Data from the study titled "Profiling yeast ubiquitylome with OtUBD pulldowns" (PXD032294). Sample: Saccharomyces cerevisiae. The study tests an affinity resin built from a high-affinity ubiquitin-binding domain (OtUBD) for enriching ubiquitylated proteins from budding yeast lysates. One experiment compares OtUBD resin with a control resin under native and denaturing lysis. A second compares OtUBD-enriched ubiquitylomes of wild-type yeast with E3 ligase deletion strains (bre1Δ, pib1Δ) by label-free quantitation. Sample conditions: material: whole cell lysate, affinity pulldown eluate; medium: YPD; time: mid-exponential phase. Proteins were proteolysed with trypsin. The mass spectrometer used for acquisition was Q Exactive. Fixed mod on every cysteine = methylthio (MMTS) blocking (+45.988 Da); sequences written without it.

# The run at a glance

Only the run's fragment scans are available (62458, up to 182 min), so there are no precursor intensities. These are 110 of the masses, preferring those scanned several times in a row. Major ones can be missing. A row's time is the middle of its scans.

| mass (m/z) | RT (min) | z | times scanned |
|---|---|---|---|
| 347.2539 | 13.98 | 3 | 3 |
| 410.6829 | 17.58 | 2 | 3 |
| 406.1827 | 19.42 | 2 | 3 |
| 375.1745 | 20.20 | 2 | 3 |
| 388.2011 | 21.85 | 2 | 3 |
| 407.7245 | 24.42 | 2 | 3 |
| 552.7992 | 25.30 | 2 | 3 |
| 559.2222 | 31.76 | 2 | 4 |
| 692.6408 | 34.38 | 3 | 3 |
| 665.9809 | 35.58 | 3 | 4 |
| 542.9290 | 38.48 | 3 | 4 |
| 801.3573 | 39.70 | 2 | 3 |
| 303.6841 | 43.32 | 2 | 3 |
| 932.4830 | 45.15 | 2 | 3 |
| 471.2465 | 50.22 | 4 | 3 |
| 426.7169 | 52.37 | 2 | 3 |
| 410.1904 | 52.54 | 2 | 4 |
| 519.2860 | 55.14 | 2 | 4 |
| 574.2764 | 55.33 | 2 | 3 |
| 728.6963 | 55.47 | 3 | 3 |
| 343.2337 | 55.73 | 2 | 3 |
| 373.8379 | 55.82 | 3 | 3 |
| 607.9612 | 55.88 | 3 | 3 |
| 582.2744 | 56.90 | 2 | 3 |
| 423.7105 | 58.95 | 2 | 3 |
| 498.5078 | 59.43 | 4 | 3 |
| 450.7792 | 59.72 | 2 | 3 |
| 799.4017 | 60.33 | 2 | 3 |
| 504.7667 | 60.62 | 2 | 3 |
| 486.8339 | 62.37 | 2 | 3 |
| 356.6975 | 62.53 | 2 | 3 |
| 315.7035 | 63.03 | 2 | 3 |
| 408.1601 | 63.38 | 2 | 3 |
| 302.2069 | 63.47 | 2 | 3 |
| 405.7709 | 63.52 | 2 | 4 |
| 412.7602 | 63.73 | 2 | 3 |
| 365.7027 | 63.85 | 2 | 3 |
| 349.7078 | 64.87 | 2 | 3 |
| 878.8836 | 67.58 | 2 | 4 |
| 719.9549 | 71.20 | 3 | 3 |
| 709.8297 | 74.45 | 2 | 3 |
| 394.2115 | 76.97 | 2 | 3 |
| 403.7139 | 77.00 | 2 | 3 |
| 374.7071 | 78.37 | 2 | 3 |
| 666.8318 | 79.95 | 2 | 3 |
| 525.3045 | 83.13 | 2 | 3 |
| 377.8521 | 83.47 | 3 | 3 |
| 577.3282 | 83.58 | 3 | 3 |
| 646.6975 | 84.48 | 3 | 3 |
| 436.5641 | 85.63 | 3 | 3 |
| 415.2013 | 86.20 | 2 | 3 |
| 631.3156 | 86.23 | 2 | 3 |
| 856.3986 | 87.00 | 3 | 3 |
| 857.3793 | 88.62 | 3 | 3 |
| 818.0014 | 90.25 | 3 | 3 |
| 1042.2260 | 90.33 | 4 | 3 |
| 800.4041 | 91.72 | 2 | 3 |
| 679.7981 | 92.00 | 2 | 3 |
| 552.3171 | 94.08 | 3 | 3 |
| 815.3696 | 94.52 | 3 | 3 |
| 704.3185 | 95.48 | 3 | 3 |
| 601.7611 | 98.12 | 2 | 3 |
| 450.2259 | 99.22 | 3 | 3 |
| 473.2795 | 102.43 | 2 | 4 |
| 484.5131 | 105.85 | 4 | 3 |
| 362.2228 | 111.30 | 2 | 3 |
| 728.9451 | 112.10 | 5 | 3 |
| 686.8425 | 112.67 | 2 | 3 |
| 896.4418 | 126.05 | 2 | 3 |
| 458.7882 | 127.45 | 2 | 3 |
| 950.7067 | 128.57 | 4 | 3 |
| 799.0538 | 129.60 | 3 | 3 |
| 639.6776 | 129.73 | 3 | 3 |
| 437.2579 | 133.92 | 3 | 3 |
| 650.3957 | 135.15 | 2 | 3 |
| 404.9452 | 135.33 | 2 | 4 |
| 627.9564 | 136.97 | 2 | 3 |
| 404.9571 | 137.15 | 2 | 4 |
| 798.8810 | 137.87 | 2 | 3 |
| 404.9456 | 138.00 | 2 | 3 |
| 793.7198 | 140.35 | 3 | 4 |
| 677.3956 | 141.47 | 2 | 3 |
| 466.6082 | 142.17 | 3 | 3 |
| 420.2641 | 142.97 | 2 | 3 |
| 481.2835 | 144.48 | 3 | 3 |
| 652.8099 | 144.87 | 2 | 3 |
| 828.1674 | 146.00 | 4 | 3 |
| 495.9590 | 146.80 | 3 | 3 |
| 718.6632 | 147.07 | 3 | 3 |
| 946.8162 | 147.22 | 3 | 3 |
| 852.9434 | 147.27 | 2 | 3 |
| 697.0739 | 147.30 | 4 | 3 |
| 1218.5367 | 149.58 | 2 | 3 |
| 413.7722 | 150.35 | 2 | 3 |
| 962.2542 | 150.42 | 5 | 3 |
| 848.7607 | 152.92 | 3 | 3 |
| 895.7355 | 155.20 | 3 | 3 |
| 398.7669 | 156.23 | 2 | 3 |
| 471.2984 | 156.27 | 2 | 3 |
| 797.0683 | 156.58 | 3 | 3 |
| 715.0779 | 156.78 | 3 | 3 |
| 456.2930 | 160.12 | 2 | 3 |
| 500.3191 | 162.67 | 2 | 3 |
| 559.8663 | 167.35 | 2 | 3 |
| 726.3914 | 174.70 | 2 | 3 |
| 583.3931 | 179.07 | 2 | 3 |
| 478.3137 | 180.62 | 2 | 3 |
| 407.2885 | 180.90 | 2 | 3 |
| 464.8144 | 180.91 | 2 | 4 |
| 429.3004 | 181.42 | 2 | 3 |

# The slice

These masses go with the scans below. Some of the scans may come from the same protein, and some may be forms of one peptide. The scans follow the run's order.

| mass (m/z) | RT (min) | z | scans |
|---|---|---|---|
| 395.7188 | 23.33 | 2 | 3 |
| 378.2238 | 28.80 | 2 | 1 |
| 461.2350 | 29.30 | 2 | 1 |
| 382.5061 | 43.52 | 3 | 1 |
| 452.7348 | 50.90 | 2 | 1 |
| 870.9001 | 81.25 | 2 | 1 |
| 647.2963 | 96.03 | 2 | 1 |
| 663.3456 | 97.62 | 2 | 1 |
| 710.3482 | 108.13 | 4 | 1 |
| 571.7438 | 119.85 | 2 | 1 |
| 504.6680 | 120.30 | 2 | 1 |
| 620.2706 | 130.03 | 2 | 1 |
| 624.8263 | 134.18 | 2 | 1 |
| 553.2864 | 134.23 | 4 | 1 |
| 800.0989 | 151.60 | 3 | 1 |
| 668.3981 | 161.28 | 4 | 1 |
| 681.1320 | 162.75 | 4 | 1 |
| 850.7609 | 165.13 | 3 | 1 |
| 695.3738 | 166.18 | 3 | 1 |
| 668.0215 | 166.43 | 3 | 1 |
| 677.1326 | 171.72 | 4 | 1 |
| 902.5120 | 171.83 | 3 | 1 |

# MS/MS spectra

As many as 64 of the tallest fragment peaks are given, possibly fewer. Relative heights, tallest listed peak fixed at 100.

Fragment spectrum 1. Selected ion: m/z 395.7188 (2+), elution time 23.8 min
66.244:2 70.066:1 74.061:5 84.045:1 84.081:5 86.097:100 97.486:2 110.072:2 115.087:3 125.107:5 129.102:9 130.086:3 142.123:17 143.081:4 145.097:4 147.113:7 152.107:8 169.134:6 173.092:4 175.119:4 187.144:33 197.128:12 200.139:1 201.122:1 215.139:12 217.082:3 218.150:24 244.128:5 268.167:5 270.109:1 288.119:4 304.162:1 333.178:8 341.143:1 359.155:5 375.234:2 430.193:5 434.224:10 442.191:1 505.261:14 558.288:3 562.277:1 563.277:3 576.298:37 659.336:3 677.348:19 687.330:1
Interpreted peaks: y(1)+ +K 147.11 | y(2)+ +A 218.15 | y(3)+ +N(deam) 333.18 | y(4)+ +T 434.22 | y(5)+ +A 505.26 | y(6)+ +A 576.30 | y(7)+ +T 677.35 | b(2)+ +LT 215.14 | y(1)-H2O+ 129.10 | y(1)-NH3+ 130.09 | y(2)-H2O+ 200.14 | y(2)-NH3+ 201.12 | y(5)-H2O++ 244.13 | y(6)-H2O+ 558.29 | y(7)-H2O+ 659.34 | b(2)-H2O+ 197.13 | b(3)-H2O+ 268.17 | a(2)+ 187.14 | int AA-CO 115.09 | int AA 143.08 | int TA-CO 145.10 | int TA 173.09 | int TN(deam) 217.08 | int ATN(deam)-H2O 270.11 | int ATN(deam) 288.12 | int AATN(deam) 359.16 | T immonium 74.06 | K-NH3 immonium 84.08 | L/I immonium 86.10
Leading candidate: LTAATN(deam)AK
Conf.: very high
Source protein: Pyruvate decarboxylase isozyme 1 (PDC1, P06169) (or a close relative)

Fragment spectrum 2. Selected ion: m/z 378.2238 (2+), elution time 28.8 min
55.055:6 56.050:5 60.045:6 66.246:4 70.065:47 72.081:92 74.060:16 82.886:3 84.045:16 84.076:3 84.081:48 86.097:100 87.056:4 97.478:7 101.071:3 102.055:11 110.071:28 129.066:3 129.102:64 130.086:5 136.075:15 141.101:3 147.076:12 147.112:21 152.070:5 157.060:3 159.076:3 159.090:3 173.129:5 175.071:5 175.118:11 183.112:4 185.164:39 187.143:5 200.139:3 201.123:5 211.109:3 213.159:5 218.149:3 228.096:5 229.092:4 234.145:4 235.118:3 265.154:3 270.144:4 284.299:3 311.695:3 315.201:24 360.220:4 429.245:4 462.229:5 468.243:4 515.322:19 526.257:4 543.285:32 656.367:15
Interpreted peaks: y(1)+ +K 147.11 | y(2)+ +A 218.15 | y(3)+ +P 315.20 | y(4)+ +N 429.25 | y(5)+ +N 543.29 | y(6)+ +L 656.37 | b(2)+ +VL 213.16 | y(1)-H2O+ 129.10 | y(1)-NH3+ 130.09 | y(2)-H2O+ 200.14 | y(2)-NH3+ 201.12 | y(5)-NH3+ 526.26 | a(2)+ 185.16 | int NN 229.09 | P immonium 70.07 | V immonium 72.08 | K-NH3 immonium 84.08 | L/I immonium 86.10 | N immonium 87.06
Leading candidate: VLNNPAK
Conf.: very high
Source protein: Histone chaperone ASF1 (ASF1, P32447)

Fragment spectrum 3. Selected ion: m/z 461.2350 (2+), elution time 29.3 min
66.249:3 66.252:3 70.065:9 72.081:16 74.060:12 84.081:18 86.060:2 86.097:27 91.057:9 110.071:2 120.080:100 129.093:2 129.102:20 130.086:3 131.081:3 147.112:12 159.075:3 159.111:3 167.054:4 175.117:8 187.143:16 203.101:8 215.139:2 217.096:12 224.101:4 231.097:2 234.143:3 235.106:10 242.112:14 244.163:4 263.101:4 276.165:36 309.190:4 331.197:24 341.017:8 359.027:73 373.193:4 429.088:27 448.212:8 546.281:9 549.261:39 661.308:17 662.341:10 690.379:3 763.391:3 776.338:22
Interpreted peaks: y(1)+ +R 175.12 | y(2)+ +T 276.17 | y(4)+ +GD 448.21 | y(5)+ +T 549.26 | y(6)+ +I 662.34 | y(7)+ +T 763.39 | b(2)+ +GT 159.08 | y(7)-H2O++ 373.19 | b(3)-H2O+ 242.11 | a(2)+ 131.08 | T immonium 74.06 | L/I immonium 86.10
Leading candidate: GTTITGDTR
Conf.: very high
Source protein: N-terminal acetyltransferase B complex subunit MDM20 (MDM20, Q12387)
Apparently also in the isolation window: FDDTNPSK, charge 2, m/z 462.21; its peaks: y(1)+ 147.11 | y(2)+ 234.14 | b(2)+ 263.10 | y(3)+ 331.20 | y(5)+ 546.28 | y(6)+ 661.31 | y(7)+ 776.34

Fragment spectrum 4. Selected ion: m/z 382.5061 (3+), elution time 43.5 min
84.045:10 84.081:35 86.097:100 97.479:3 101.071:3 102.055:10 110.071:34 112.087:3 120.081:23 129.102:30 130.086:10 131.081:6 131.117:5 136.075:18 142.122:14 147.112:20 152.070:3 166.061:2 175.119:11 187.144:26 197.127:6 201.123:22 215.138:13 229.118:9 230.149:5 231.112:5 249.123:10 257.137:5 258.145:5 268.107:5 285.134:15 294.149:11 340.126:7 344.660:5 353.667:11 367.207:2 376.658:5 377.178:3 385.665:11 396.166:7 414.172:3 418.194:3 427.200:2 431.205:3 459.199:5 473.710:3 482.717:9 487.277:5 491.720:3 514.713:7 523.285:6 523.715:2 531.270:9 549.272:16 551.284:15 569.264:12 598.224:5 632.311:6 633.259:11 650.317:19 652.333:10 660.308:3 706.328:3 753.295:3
Interpreted peaks: y(1)+ +K 147.11 | y(2)+ +M(ox) 294.15 | y(3)+ +H 431.21 | y(5)+ +SD 633.26 | y(6)++ +H 385.67 | y(7)++ +F 459.20 | y(8)++ +E 523.72 | b(2)+ +VE 229.12 | y(1)-H2O+ 129.10 | y(1)-NH3+ 130.09 | y(2)-CH4SO+ 230.15 | y(3)-CH4SO+ 367.21 | y(5)-CH4SO+ 569.26 | y(6)-CH4SO+ 706.33 | y(6)-NH3+ 753.30 | y(6)-CH4SO++ 353.67 | y(6)-H2O++ 376.66 | y(7)-CH4SO++ 427.20 | y(8)-CH4SO++ 491.72 | y(8)-H2O++ 514.71 | a(2)+ 201.12 | int HSD 340.13 | E-H2O immonium 84.05 | K-NH3 immonium 84.08 | E immonium 102.06 | H immonium 110.07 | F immonium 120.08
Leading candidate: VEFHSDHM(ox)K
Conf.: very high
Source protein: Pyruvate decarboxylase isozyme 1 (PDC1, P06169)

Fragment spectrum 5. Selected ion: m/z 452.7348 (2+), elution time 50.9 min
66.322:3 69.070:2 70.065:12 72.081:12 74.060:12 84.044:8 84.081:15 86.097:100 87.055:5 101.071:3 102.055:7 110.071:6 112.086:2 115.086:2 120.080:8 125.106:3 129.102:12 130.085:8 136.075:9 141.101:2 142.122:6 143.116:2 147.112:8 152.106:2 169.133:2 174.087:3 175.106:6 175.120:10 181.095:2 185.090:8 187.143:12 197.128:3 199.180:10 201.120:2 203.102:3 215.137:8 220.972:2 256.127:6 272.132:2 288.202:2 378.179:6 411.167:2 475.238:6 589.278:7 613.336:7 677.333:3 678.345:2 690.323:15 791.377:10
Interpreted peaks: y(1)+ +R 175.12 | y(3)+ +WN 475.24 | y(4)+ +N 589.28 | y(5)+ +T 690.32 | y(6)+ +T 791.38 | b(2)+ +LT 215.14 | y(2)-NH3+ 272.13 | b(2)-H2O+ 197.13 | a(2)+ 187.14 | int TT-CO 175.11 | int TT-H2O 185.09 | int TT 203.10 | T immonium 74.06 | L/I immonium 86.10 | N immonium 87.06 | R-NH3 immonium 112.09
Leading candidate: LTTNWNR
Conf.: very high
Source protein: ER membrane protein complex subunit 1 (EMC1, P25574)

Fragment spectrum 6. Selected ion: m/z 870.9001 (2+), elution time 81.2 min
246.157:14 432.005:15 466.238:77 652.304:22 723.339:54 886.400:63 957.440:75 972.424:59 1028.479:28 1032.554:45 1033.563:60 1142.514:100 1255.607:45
Interpreted peaks: y(2)+ +AR 246.16 | y(4)+ +GY 466.24 | y(6)+ +AD 652.30 | y(7)+ +A 723.34 | y(8)+ +Y 886.40 | y(9)+ +A 957.44 | y(10)+ +A 1028.48 | y(11)+ +N 1142.51 | y(12)+ +L 1255.61
Leading candidate: GNANELNAAYAADGYAR
Conf.: very high
Source protein: Pyruvate decarboxylase isozyme 1 (PDC1, P06169) (or a close relative)

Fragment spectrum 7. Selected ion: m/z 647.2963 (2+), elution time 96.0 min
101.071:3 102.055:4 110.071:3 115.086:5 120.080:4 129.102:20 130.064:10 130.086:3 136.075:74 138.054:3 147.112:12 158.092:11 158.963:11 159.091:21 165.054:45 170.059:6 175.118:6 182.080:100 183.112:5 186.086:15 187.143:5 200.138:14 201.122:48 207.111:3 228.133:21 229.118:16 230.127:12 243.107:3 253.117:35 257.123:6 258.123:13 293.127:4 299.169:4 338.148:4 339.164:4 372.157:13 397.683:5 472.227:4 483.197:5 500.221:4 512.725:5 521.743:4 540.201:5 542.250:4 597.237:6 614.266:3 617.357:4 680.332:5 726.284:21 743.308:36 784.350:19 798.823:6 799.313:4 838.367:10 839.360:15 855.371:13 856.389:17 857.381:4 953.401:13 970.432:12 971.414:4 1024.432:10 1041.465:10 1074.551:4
Interpreted peaks: y(1)+ +Y 182.08 | y(2)+ +A 253.12 | b(2)+ +WA 258.12 | b(5)+ +GNA 500.22 | b(6)+ +N 614.27 | b(7)+ +E 743.31 | b(8)+ +L 856.39 | b(9)+ +N 970.43 | b(10)+ +A 1041.47 | b(5)-NH3+ 483.20 | b(6)-NH3+ 597.24 | b(7)-NH3+ 726.28 | b(8)-NH3+ 839.36 | b(9)-NH3+ 953.40 | a(2)+ 230.13 | a(5)+ 472.23 | int NA-CO 158.09 | int NA 186.09 | int LN-CO 200.14 | int LN 228.13 | int AGN 243.11 | int NAA 257.12 | int LNA 299.17 | E immonium 102.06 | Y immonium 136.08 | W immonium 159.09
Leading candidate: WAGNANELNAAY
Conf.: very high
Source protein: Pyruvate decarboxylase isozyme 1 (PDC1, P06169) (or a close relative)

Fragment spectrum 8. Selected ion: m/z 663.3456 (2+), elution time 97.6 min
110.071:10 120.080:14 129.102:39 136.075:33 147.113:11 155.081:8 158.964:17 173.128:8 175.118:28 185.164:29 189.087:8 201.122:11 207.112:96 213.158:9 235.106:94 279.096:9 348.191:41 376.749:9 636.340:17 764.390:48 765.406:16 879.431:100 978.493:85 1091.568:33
Interpreted peaks: y(1)+ +R 175.12 | y(5)+ 636.34 | y(6)+ +Q 764.39 | y(7)+ +D 879.43 | y(8)+ +V 978.49 | y(9)+ +I 1091.57 | b(2)+ +SF 235.11 | b(3)+ +I 348.19 | a(2)+ 207.11 | int IV-CO 185.16 | int IV 213.16 | F immonium 120.08 | Y immonium 136.08
Leading candidate: SFIVDQGQIYR
Conf.: very high
Source protein: Imitation switch two complex protein 1 (ITC1, P53125)

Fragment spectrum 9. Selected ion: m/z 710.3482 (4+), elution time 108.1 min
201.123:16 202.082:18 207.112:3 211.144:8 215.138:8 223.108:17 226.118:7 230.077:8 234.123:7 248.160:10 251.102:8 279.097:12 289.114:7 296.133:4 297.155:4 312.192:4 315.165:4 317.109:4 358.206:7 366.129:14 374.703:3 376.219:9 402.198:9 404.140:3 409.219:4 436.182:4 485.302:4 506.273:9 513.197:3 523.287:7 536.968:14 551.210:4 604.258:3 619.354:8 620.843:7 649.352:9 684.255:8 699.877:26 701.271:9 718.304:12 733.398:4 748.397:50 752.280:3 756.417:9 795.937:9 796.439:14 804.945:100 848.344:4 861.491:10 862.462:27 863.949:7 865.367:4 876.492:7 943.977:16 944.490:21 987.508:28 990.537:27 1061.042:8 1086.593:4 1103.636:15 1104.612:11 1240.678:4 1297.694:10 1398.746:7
Interpreted peaks: y(2)+ +TK 248.16 | y(3)+ +Q 376.22 | y(4)+ +F 523.29 | y(6)+ +PQ 748.40 | y(6)++ 374.70 | y(7)+ +K 876.49 | y(8)+ +N 990.54 | y(10)+ +HI 1240.68 | y(10)++ 620.84 | y(11)+ +G 1297.69 | y(11)++ 649.35 | y(12)+ +T 1398.75 | y(12)++ 699.88 | y(13)++ +L 756.42 | y(14)++ +P 804.95 | y(14)+++ 536.97 | y(15)++ +D 862.46 | y(17)++ +SY 987.51 | y(18)++ +F 1061.04 | b(2)+ +LS 201.12 | b(3)+ +N 315.17 | b(4)+ +S 402.20 | b(6)+ +SD 604.26 | b(7)+ +N 718.30 | b(8)+ +F 865.37 | y(3)-H2O+ 358.21 | y(9)-NH3+ 1086.59 | y(14)-H2O++ 795.94 | y(14)-NH3++ 796.44 | b(3)-H2O+ 297.16 | b(7)-NH3+ 701.27 | b(8)-NH3+ 848.34 | int SN 202.08 | int PL 211.14 | int LT 215.14 | int SY-CO 223.11 | int PQ 226.12 | int DN 230.08 | int SY 251.10 | int YD 279.10 | int SNS 289.11 | int TGH 296.13 | int PLT 312.19 | int SDN 317.11 | int SYD 366.13 | int NSSD 404.14 | int LTGH 409.22 | int PLTGH 506.27 | int FSYD 513.20 | int PLTGHI 619.35
Leading candidate: LSNSSDNFSYDPLTGHINKPQFQTK
Conf.: very high
Source protein: ER membrane protein complex subunit 1 (EMC1, P25574)

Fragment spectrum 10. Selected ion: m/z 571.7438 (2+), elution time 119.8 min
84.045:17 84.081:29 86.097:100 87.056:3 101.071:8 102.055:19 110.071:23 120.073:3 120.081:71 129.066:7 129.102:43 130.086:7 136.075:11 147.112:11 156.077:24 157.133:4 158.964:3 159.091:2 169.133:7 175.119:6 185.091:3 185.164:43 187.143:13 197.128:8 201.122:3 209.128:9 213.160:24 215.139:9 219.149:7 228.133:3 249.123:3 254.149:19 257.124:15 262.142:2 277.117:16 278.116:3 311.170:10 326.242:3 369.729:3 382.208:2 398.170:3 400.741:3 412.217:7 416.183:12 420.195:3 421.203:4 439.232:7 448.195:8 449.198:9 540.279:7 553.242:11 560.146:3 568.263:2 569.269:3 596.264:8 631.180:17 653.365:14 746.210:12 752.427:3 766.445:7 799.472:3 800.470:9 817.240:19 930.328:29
Interpreted peaks: y(1)+ +R 175.12 | y(4)+ +CCS 560.15 | y(5)+ +A 631.18 | y(6)+ +D 746.21 | y(7)+ +A 817.24 | y(8)+ +L 930.33 | b(2)+ +VI 213.16 | b(3)+ +L 326.24 | a(2)+ 185.16 | L/I immonium 86.10
Leading candidate: VILADACCSR
Conf.: very high
Source protein: Pyruvate decarboxylase isozyme 1 (PDC1, P06169)

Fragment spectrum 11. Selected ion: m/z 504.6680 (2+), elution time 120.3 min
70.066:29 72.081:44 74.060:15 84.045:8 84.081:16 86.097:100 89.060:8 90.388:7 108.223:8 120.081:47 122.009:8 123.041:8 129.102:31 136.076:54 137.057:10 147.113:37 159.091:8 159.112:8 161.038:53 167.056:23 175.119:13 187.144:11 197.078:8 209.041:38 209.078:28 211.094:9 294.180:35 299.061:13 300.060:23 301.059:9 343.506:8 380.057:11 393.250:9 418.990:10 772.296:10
Interpreted peaks: y(1)+ +K 147.11 | y(2)+ +F 294.18 | y(3)+ +V 393.25 | y(6)+ +CDD 772.30 | y(1)-H2O+ 129.10 | a(2)+ 209.04 | int CDD 380.06 | V immonium 72.08 | K-NH3 immonium 84.08 | F immonium 120.08
Leading candidate: SCCDDVFK
Conf.: high
Source protein: N-terminal acetyltransferase B complex subunit MDM20 (MDM20, Q12387)

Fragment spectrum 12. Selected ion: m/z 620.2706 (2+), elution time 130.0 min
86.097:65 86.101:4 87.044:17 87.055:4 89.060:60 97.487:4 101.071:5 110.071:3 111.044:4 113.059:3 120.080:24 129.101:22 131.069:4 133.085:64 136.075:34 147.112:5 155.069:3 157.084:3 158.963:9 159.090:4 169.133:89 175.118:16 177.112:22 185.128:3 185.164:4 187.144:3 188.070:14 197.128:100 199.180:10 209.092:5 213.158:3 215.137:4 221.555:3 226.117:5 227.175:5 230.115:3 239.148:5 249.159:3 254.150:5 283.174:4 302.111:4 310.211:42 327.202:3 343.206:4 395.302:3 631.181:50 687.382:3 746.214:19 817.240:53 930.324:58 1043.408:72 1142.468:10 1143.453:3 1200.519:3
Against scan 10, the neutral mass is about 97.05 Da heavier. The peaks in common include that scan's y(1)+, y(5)+, y(7)+ and y(8)+. Shifted by that mass: that scan's b(2)+ to 310.21 (b(3)+ here).
Interpreted peaks: y(1)+ +R 175.12 | y(5)+ 631.18 | y(7)+ +AD 817.24 | y(8)+ +L 930.32 | y(9)+ +I 1043.41 | y(10)+ +V 1142.47 | b(2)+ +PV 197.13 | b(3)+ +I 310.21 | a(2)+ 169.13 | int LA 185.13 | int VI-CO 185.16 | int IL-CO 199.18 | int VI 213.16 | int IL 227.18 | L/I immonium 86.10
Leading candidate: PVILADACCSR
Conf.: very high
Source protein: Pyruvate decarboxylase isozyme 1 (PDC1, P06169)

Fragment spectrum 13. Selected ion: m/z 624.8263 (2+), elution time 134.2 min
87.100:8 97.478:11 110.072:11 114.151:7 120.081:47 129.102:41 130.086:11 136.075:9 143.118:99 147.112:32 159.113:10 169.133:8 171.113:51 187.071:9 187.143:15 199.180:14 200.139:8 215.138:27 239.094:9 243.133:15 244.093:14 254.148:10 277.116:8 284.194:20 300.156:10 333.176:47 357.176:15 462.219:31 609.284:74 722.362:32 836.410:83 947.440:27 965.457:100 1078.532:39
Interpreted peaks: y(1)+ +K 147.11 | y(3)+ +GE 333.18 | y(4)+ +E 462.22 | y(5)+ +F 609.28 | y(6)+ +I 722.36 | y(7)+ +N 836.41 | y(8)+ +E 965.46 | y(9)+ +I 1078.53 | b(2)+ +GL 171.11 | b(3)+ +I 284.19 | y(1)-H2O+ 129.10 | y(1)-NH3+ 130.09 | y(8)-H2O+ 947.44 | a(2)+ 143.12 | int EG 187.07 | int IE-CO 215.14 | int IE 243.13 | int EN 244.09 | int FE 277.12 | int IEN 357.18 | F immonium 120.08
Leading candidate: GLIENIFEGEK
Conf.: very high
Source protein: Nucleoporin NUP85 (NUP85, P46673)

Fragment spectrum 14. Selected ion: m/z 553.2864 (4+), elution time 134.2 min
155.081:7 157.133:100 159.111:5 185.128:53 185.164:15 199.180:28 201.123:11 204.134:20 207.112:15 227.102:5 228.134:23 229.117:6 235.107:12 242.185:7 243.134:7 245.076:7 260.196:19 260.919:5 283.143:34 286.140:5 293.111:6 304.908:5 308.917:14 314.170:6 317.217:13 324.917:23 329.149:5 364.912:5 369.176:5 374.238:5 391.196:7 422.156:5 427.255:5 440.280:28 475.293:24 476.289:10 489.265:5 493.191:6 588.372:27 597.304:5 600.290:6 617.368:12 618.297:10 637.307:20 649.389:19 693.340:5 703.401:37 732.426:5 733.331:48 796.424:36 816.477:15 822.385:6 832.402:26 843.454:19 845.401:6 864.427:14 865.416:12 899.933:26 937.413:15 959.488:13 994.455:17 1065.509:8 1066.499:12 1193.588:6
Interpreted peaks: y(2)+ +LK 260.20 | y(6)+ 693.34 | y(7)+ +E 822.39 | y(8)+ +D 937.41 | y(9)+ +K 1065.51 | y(10)+ +K 1193.59 | y(10)++ 597.30 | y(14)++ 864.43 | y(15)++ +A 899.93 | y(15)+++ 600.29 | b(2)+ +AL 185.13 | y(2)-H2O+ 242.19 | a(2)+ 157.13 | int YEE 422.16 | int AYEE 493.19
Leading candidate: ALVQAYEELKKDECGNLLK
Conf.: very high
Source protein: N-terminal acetyltransferase B complex subunit MDM20 (MDM20, Q12387)

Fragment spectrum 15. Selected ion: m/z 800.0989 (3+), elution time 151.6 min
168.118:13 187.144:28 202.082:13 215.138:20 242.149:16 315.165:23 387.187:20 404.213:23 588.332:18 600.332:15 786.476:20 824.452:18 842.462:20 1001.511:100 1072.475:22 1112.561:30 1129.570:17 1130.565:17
Interpreted peaks: y(3)+ +QEK 404.21 | y(5)+ +AI 588.33 | y(9)+ 1001.51 | y(10)+ +Q 1129.57 | b(8)+ 842.46 | y(3)-NH3+ 387.19 | y(10)-NH3+ 1112.56 | b(8)-H2O+ 824.45 | a(2)+ 215.14 | int SN 202.08 | int LQ 242.15 | int LSN 315.17 | y(10)+ isotope 1130.57
Leading candidate: ELKTEAAVLSNLQGDLQAIQEK
Conf.: low
Source protein: Imitation switch two complex protein 1 (ITC1, P53125), if the peptide is right

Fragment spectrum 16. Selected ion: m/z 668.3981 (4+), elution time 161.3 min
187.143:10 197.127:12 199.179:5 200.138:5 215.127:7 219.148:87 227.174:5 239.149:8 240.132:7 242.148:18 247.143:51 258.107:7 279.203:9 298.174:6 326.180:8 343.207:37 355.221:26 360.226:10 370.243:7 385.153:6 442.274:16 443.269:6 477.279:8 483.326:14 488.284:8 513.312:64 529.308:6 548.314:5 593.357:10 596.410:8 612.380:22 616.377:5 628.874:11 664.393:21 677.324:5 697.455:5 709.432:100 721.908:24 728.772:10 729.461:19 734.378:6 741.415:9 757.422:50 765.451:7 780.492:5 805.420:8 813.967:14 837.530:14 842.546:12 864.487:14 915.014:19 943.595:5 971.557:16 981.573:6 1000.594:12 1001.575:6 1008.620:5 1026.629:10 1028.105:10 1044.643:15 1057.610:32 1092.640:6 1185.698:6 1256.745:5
Interpreted peaks: y(3)+ +PAR 343.21 | y(4)+ +V 442.27 | y(5)+ +A 513.31 | y(6)+ +V 612.38 | y(7)+ +P 709.43 | y(7)++ 355.22 | y(8)+ +K 837.53 | y(9)+ +Y 1000.59 | y(10)+ +G 1057.61 | y(10)++ 529.31 | y(11)+ +K 1185.70 | y(11)++ 593.36 | y(12)+ +A 1256.75 | y(12)++ 628.87 | y(13)++ +A 664.39 | y(13)+++ 443.27 | y(14)++ +D 721.91 | y(15)++ +A 757.42 | y(16)++ +I 813.97 | y(17)++ +T 864.49 | y(18)++ +T 915.01 | y(19)++ +L 971.56 | y(20)++ +L 1028.11 | b(2)+ +FV 247.14 | b(3)+ +L 360.23 | b(4)+ +Q 488.28 | b(5)+ +K 616.38 | b(6)+ +L 729.46 | b(7)+ +L 842.55 | b(8)+ +T 943.60 | b(9)+ +T 1044.64 | b(18)++ 981.57 | y(3)-NH3+ 326.18 | b(9)-H2O+ 1026.63 | a(2)+ 219.15 | int PV 197.13 | int LL-CO 199.18 | int AK 200.14 | int LL 227.17 | int LQ 242.15 | int ADA 258.11 | int LQK 370.24 | int KGYK 477.28 | int LQKL 483.33
Leading candidate: FVLQKLLTTIADAAKGYKPVAVPAR
Conf.: very high
Source protein: Pyruvate decarboxylase isozyme 1 (PDC1, P06169)

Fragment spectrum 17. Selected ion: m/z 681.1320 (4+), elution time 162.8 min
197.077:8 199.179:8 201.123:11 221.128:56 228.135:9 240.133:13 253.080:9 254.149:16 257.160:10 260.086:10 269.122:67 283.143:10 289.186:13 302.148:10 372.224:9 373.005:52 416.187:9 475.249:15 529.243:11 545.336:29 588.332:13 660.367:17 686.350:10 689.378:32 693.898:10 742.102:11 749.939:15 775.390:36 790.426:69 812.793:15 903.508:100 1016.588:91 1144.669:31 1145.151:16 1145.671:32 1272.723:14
Interpreted peaks: y(3)+ +AAK 289.19 | y(5)+ +AD 475.25 | y(6)+ +I 588.33 | y(7)+ +T 689.38 | y(8)+ +T 790.43 | y(9)+ +L 903.51 | y(10)+ +L 1016.59 | y(2)-NH3+ 201.12 | b(3)-H2O+ 269.12 | b(4)-H2O+ 416.19 | int VQ 228.14 | int PGV 254.15 | int QK 257.16 | int FPG 302.15 | int PGVQM(ox) 529.24
Leading candidate: NATFPGVQM(ox)KFVLQKLLTTIADAAK
Conf.: high
Source protein: Pyruvate decarboxylase isozyme 1 (PDC1, P06169)

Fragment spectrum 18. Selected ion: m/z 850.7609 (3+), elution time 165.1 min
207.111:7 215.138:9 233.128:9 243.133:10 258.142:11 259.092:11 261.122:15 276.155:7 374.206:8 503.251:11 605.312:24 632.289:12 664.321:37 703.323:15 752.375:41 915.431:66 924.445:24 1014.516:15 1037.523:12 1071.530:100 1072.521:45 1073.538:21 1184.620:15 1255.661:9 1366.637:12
Interpreted peaks: y(2)+ +EK 276.16 | y(5)+ +TEV 605.31 | y(6)+ +F 752.38 | y(7)+ +Y 915.43 | y(8)+ +V 1014.52 | y(9)+ +G 1071.53 | y(10)+ +L 1184.62 | y(11)+ +A 1255.66 | b(6)+ 664.32 | b(8)+ +PY 924.45 | b(9)+ +I 1037.52 | b(12)+ +EEA 1366.64 | y(2)-H2O+ 258.14 | a(2)+ 207.11 | int IE-CO 215.14 | int PY-CO 233.13 | int IE 243.13 | int EE 259.09 | int PY 261.12 | int PYI 374.21 | int PYIE 503.25 | int PYIEE 632.29 | int PYIEEA 703.32
Leading candidate: SFKDSVPYIEEALGVYFTEVEK
Conf.: very high
Source protein: Protein COS2 (COS2, P0CX12)

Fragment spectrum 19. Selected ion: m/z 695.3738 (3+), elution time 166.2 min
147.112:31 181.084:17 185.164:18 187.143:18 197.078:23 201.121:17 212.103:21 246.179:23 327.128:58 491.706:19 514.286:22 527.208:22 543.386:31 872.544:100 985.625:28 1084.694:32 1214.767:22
Interpreted peaks: y(1)+ +K 147.11 | y(2)+ +V 246.18 | y(5)+ +LAL 543.39 | y(8)+ +DTI 872.54 | y(9)+ +I 985.63 | y(10)+ +V 1084.69 | b(2)+ +PN 212.10 | b(3)+ +D 327.13 | b(5)+ +AE 527.21 | b(9)-H2O++ 491.71
Leading candidate: PNDAESEKEVIDTILALVK
Conf.: very high
Source protein: Pyruvate decarboxylase isozyme 1 (PDC1, P06169)

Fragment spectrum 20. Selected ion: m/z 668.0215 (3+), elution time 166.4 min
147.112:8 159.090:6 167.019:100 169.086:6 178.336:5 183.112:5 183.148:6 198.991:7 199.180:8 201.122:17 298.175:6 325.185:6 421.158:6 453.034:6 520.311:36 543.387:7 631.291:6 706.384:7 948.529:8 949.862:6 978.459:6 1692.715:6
Interpreted peaks: y(1)+ +K 147.11 | y(4)+ +PYI 520.31 | y(5)+ +W 706.38 | y(7)+ +EL 948.53 | b(3)+ +SM(ox)W 421.16 | b(5)+ +PL 631.29 | int PLN 325.19 | W immonium 159.09
Leading candidate: SM(ox)WPLPLNVELWPYIK
Conf.: high
Source protein: Protein COS2 (COS2, P0CX12)

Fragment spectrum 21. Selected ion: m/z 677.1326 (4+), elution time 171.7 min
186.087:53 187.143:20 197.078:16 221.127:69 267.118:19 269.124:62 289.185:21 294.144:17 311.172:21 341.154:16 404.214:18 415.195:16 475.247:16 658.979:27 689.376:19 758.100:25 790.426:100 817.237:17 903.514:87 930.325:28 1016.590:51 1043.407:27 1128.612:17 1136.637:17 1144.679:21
Against scan 17, this peptide measures about 16.00 Da lighter. Recurring here: scan 17's y(3)+, y(5)+, y(7)+, y(8)+, y(9)+ and y(10)+.
Interpreted peaks: y(3)+ +AAK 289.19 | y(4)+ +D 404.21 | y(5)+ +A 475.25 | y(7)+ +TI 689.38 | y(8)+ +T 790.43 | y(9)+ +L 903.51 | y(10)+ +L 1016.59 | y(11)+ +K 1144.68 | y(21)++ 1136.64 | y(21)+++ 758.10 | b(2)+ +NA 186.09 | b(3)-H2O+ 269.12
Leading candidate: NATFPGVQMKFVLQKLLTTIADAAK
Conf.: high
Source protein: Pyruvate decarboxylase isozyme 1 (PDC1, P06169)

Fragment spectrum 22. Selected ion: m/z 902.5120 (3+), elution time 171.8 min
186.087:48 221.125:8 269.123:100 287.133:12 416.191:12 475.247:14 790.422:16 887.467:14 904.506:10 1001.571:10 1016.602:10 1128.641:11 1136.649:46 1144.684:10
The same neutral mass as scan 21, in a different charge state and at about the same time. Recurring here: scan 21's b(2)+, y(5)+, y(8)+, y(11)+ and y(21)++.
Interpreted peaks: y(5)+ 475.25 | y(8)+ +TTI 790.42 | y(11)+ +KLL 1144.68 | y(21)++ 1136.65 | b(2)+ +NA 186.09 | b(3)+ +T 287.13 | y(18)-NH3++ 1001.57 | b(3)-H2O+ 269.12 | b(4)-H2O+ 416.19
Leading candidate: NATFPGVQMKFVLQKLLTTIADAAK
Conf.: high
Source protein: Pyruvate decarboxylase isozyme 1 (PDC1, P06169)

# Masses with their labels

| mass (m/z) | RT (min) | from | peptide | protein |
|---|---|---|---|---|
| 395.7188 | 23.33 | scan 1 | LTAATN(deam)AK | PDC1 (or a close relative) |
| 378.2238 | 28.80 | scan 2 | VLNNPAK | ASF1 |
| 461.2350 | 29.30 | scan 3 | GTTITGDTR | MDM20 |
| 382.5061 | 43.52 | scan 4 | VEFHSDHM(ox)K | PDC1 |
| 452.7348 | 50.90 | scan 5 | LTTNWNR | EMC1 |
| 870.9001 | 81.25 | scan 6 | GNANELNAAYAADGYAR | PDC1 (or a close relative) |
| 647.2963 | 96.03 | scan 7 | WAGNANELNAAY | PDC1 (or a close relative) |
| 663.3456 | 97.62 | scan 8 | SFIVDQGQIYR | ITC1 |
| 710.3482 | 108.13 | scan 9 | LSNSSDNFSYDPLTGHINKPQFQTK | EMC1 |
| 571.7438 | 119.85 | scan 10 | VILADACCSR | PDC1 |
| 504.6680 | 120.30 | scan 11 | SCCDDVFK | MDM20 |
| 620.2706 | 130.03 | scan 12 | PVILADACCSR | PDC1 |
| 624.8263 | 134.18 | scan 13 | GLIENIFEGEK | NUP85 |
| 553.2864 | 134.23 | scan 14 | ALVQAYEELKKDECGNLLK | MDM20 |
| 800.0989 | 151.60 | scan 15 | ELKTEAAVLSNLQGDLQAIQEK (uncertain) | ITC1, if the peptide is right |
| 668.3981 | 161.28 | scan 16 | FVLQKLLTTIADAAKGYKPVAVPAR | PDC1 |
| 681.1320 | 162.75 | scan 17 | NATFPGVQM(ox)KFVLQKLLTTIADAAK | PDC1 |
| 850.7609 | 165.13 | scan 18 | SFKDSVPYIEEALGVYFTEVEK | COS2 |
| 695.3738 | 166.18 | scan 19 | PNDAESEKEVIDTILALVK | PDC1 |
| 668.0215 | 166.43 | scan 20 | SM(ox)WPLPLNVELWPYIK | COS2 |
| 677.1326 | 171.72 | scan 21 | NATFPGVQMKFVLQKLLTTIADAAK | PDC1 |
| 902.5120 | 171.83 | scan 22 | NATFPGVQMKFVLQKLLTTIADAAK | PDC1 |

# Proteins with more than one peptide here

- Scans 1, 4, 6, 7, 10, 12, 16, 17, 19, 21 and 22: 9 peptides of Pyruvate decarboxylase isozyme 1 (PDC1, P06169). These scans cover residues 45-63, 191-209, 214-224, 307-315, 318-352 and 555-562 of its 563 residues. 3 of the peptides could also come from a close relative.
- Scans 3, 11 and 14: 3 peptides of N-terminal acetyltransferase B complex subunit MDM20 (MDM20, Q12387). These scans cover residues 68-76, 740-747 and 752-770 of its 796 residues.
- Scans 5 and 9: 2 peptides of ER membrane protein complex subunit 1 (EMC1, P25574). These scans cover residues 256-262 and 572-596 of its 760 residues.
- Scans 18 and 20: 2 peptides of Protein COS2 (COS2, P0CX12). These scans cover residues 175-196 and 352-367 of its 379 residues.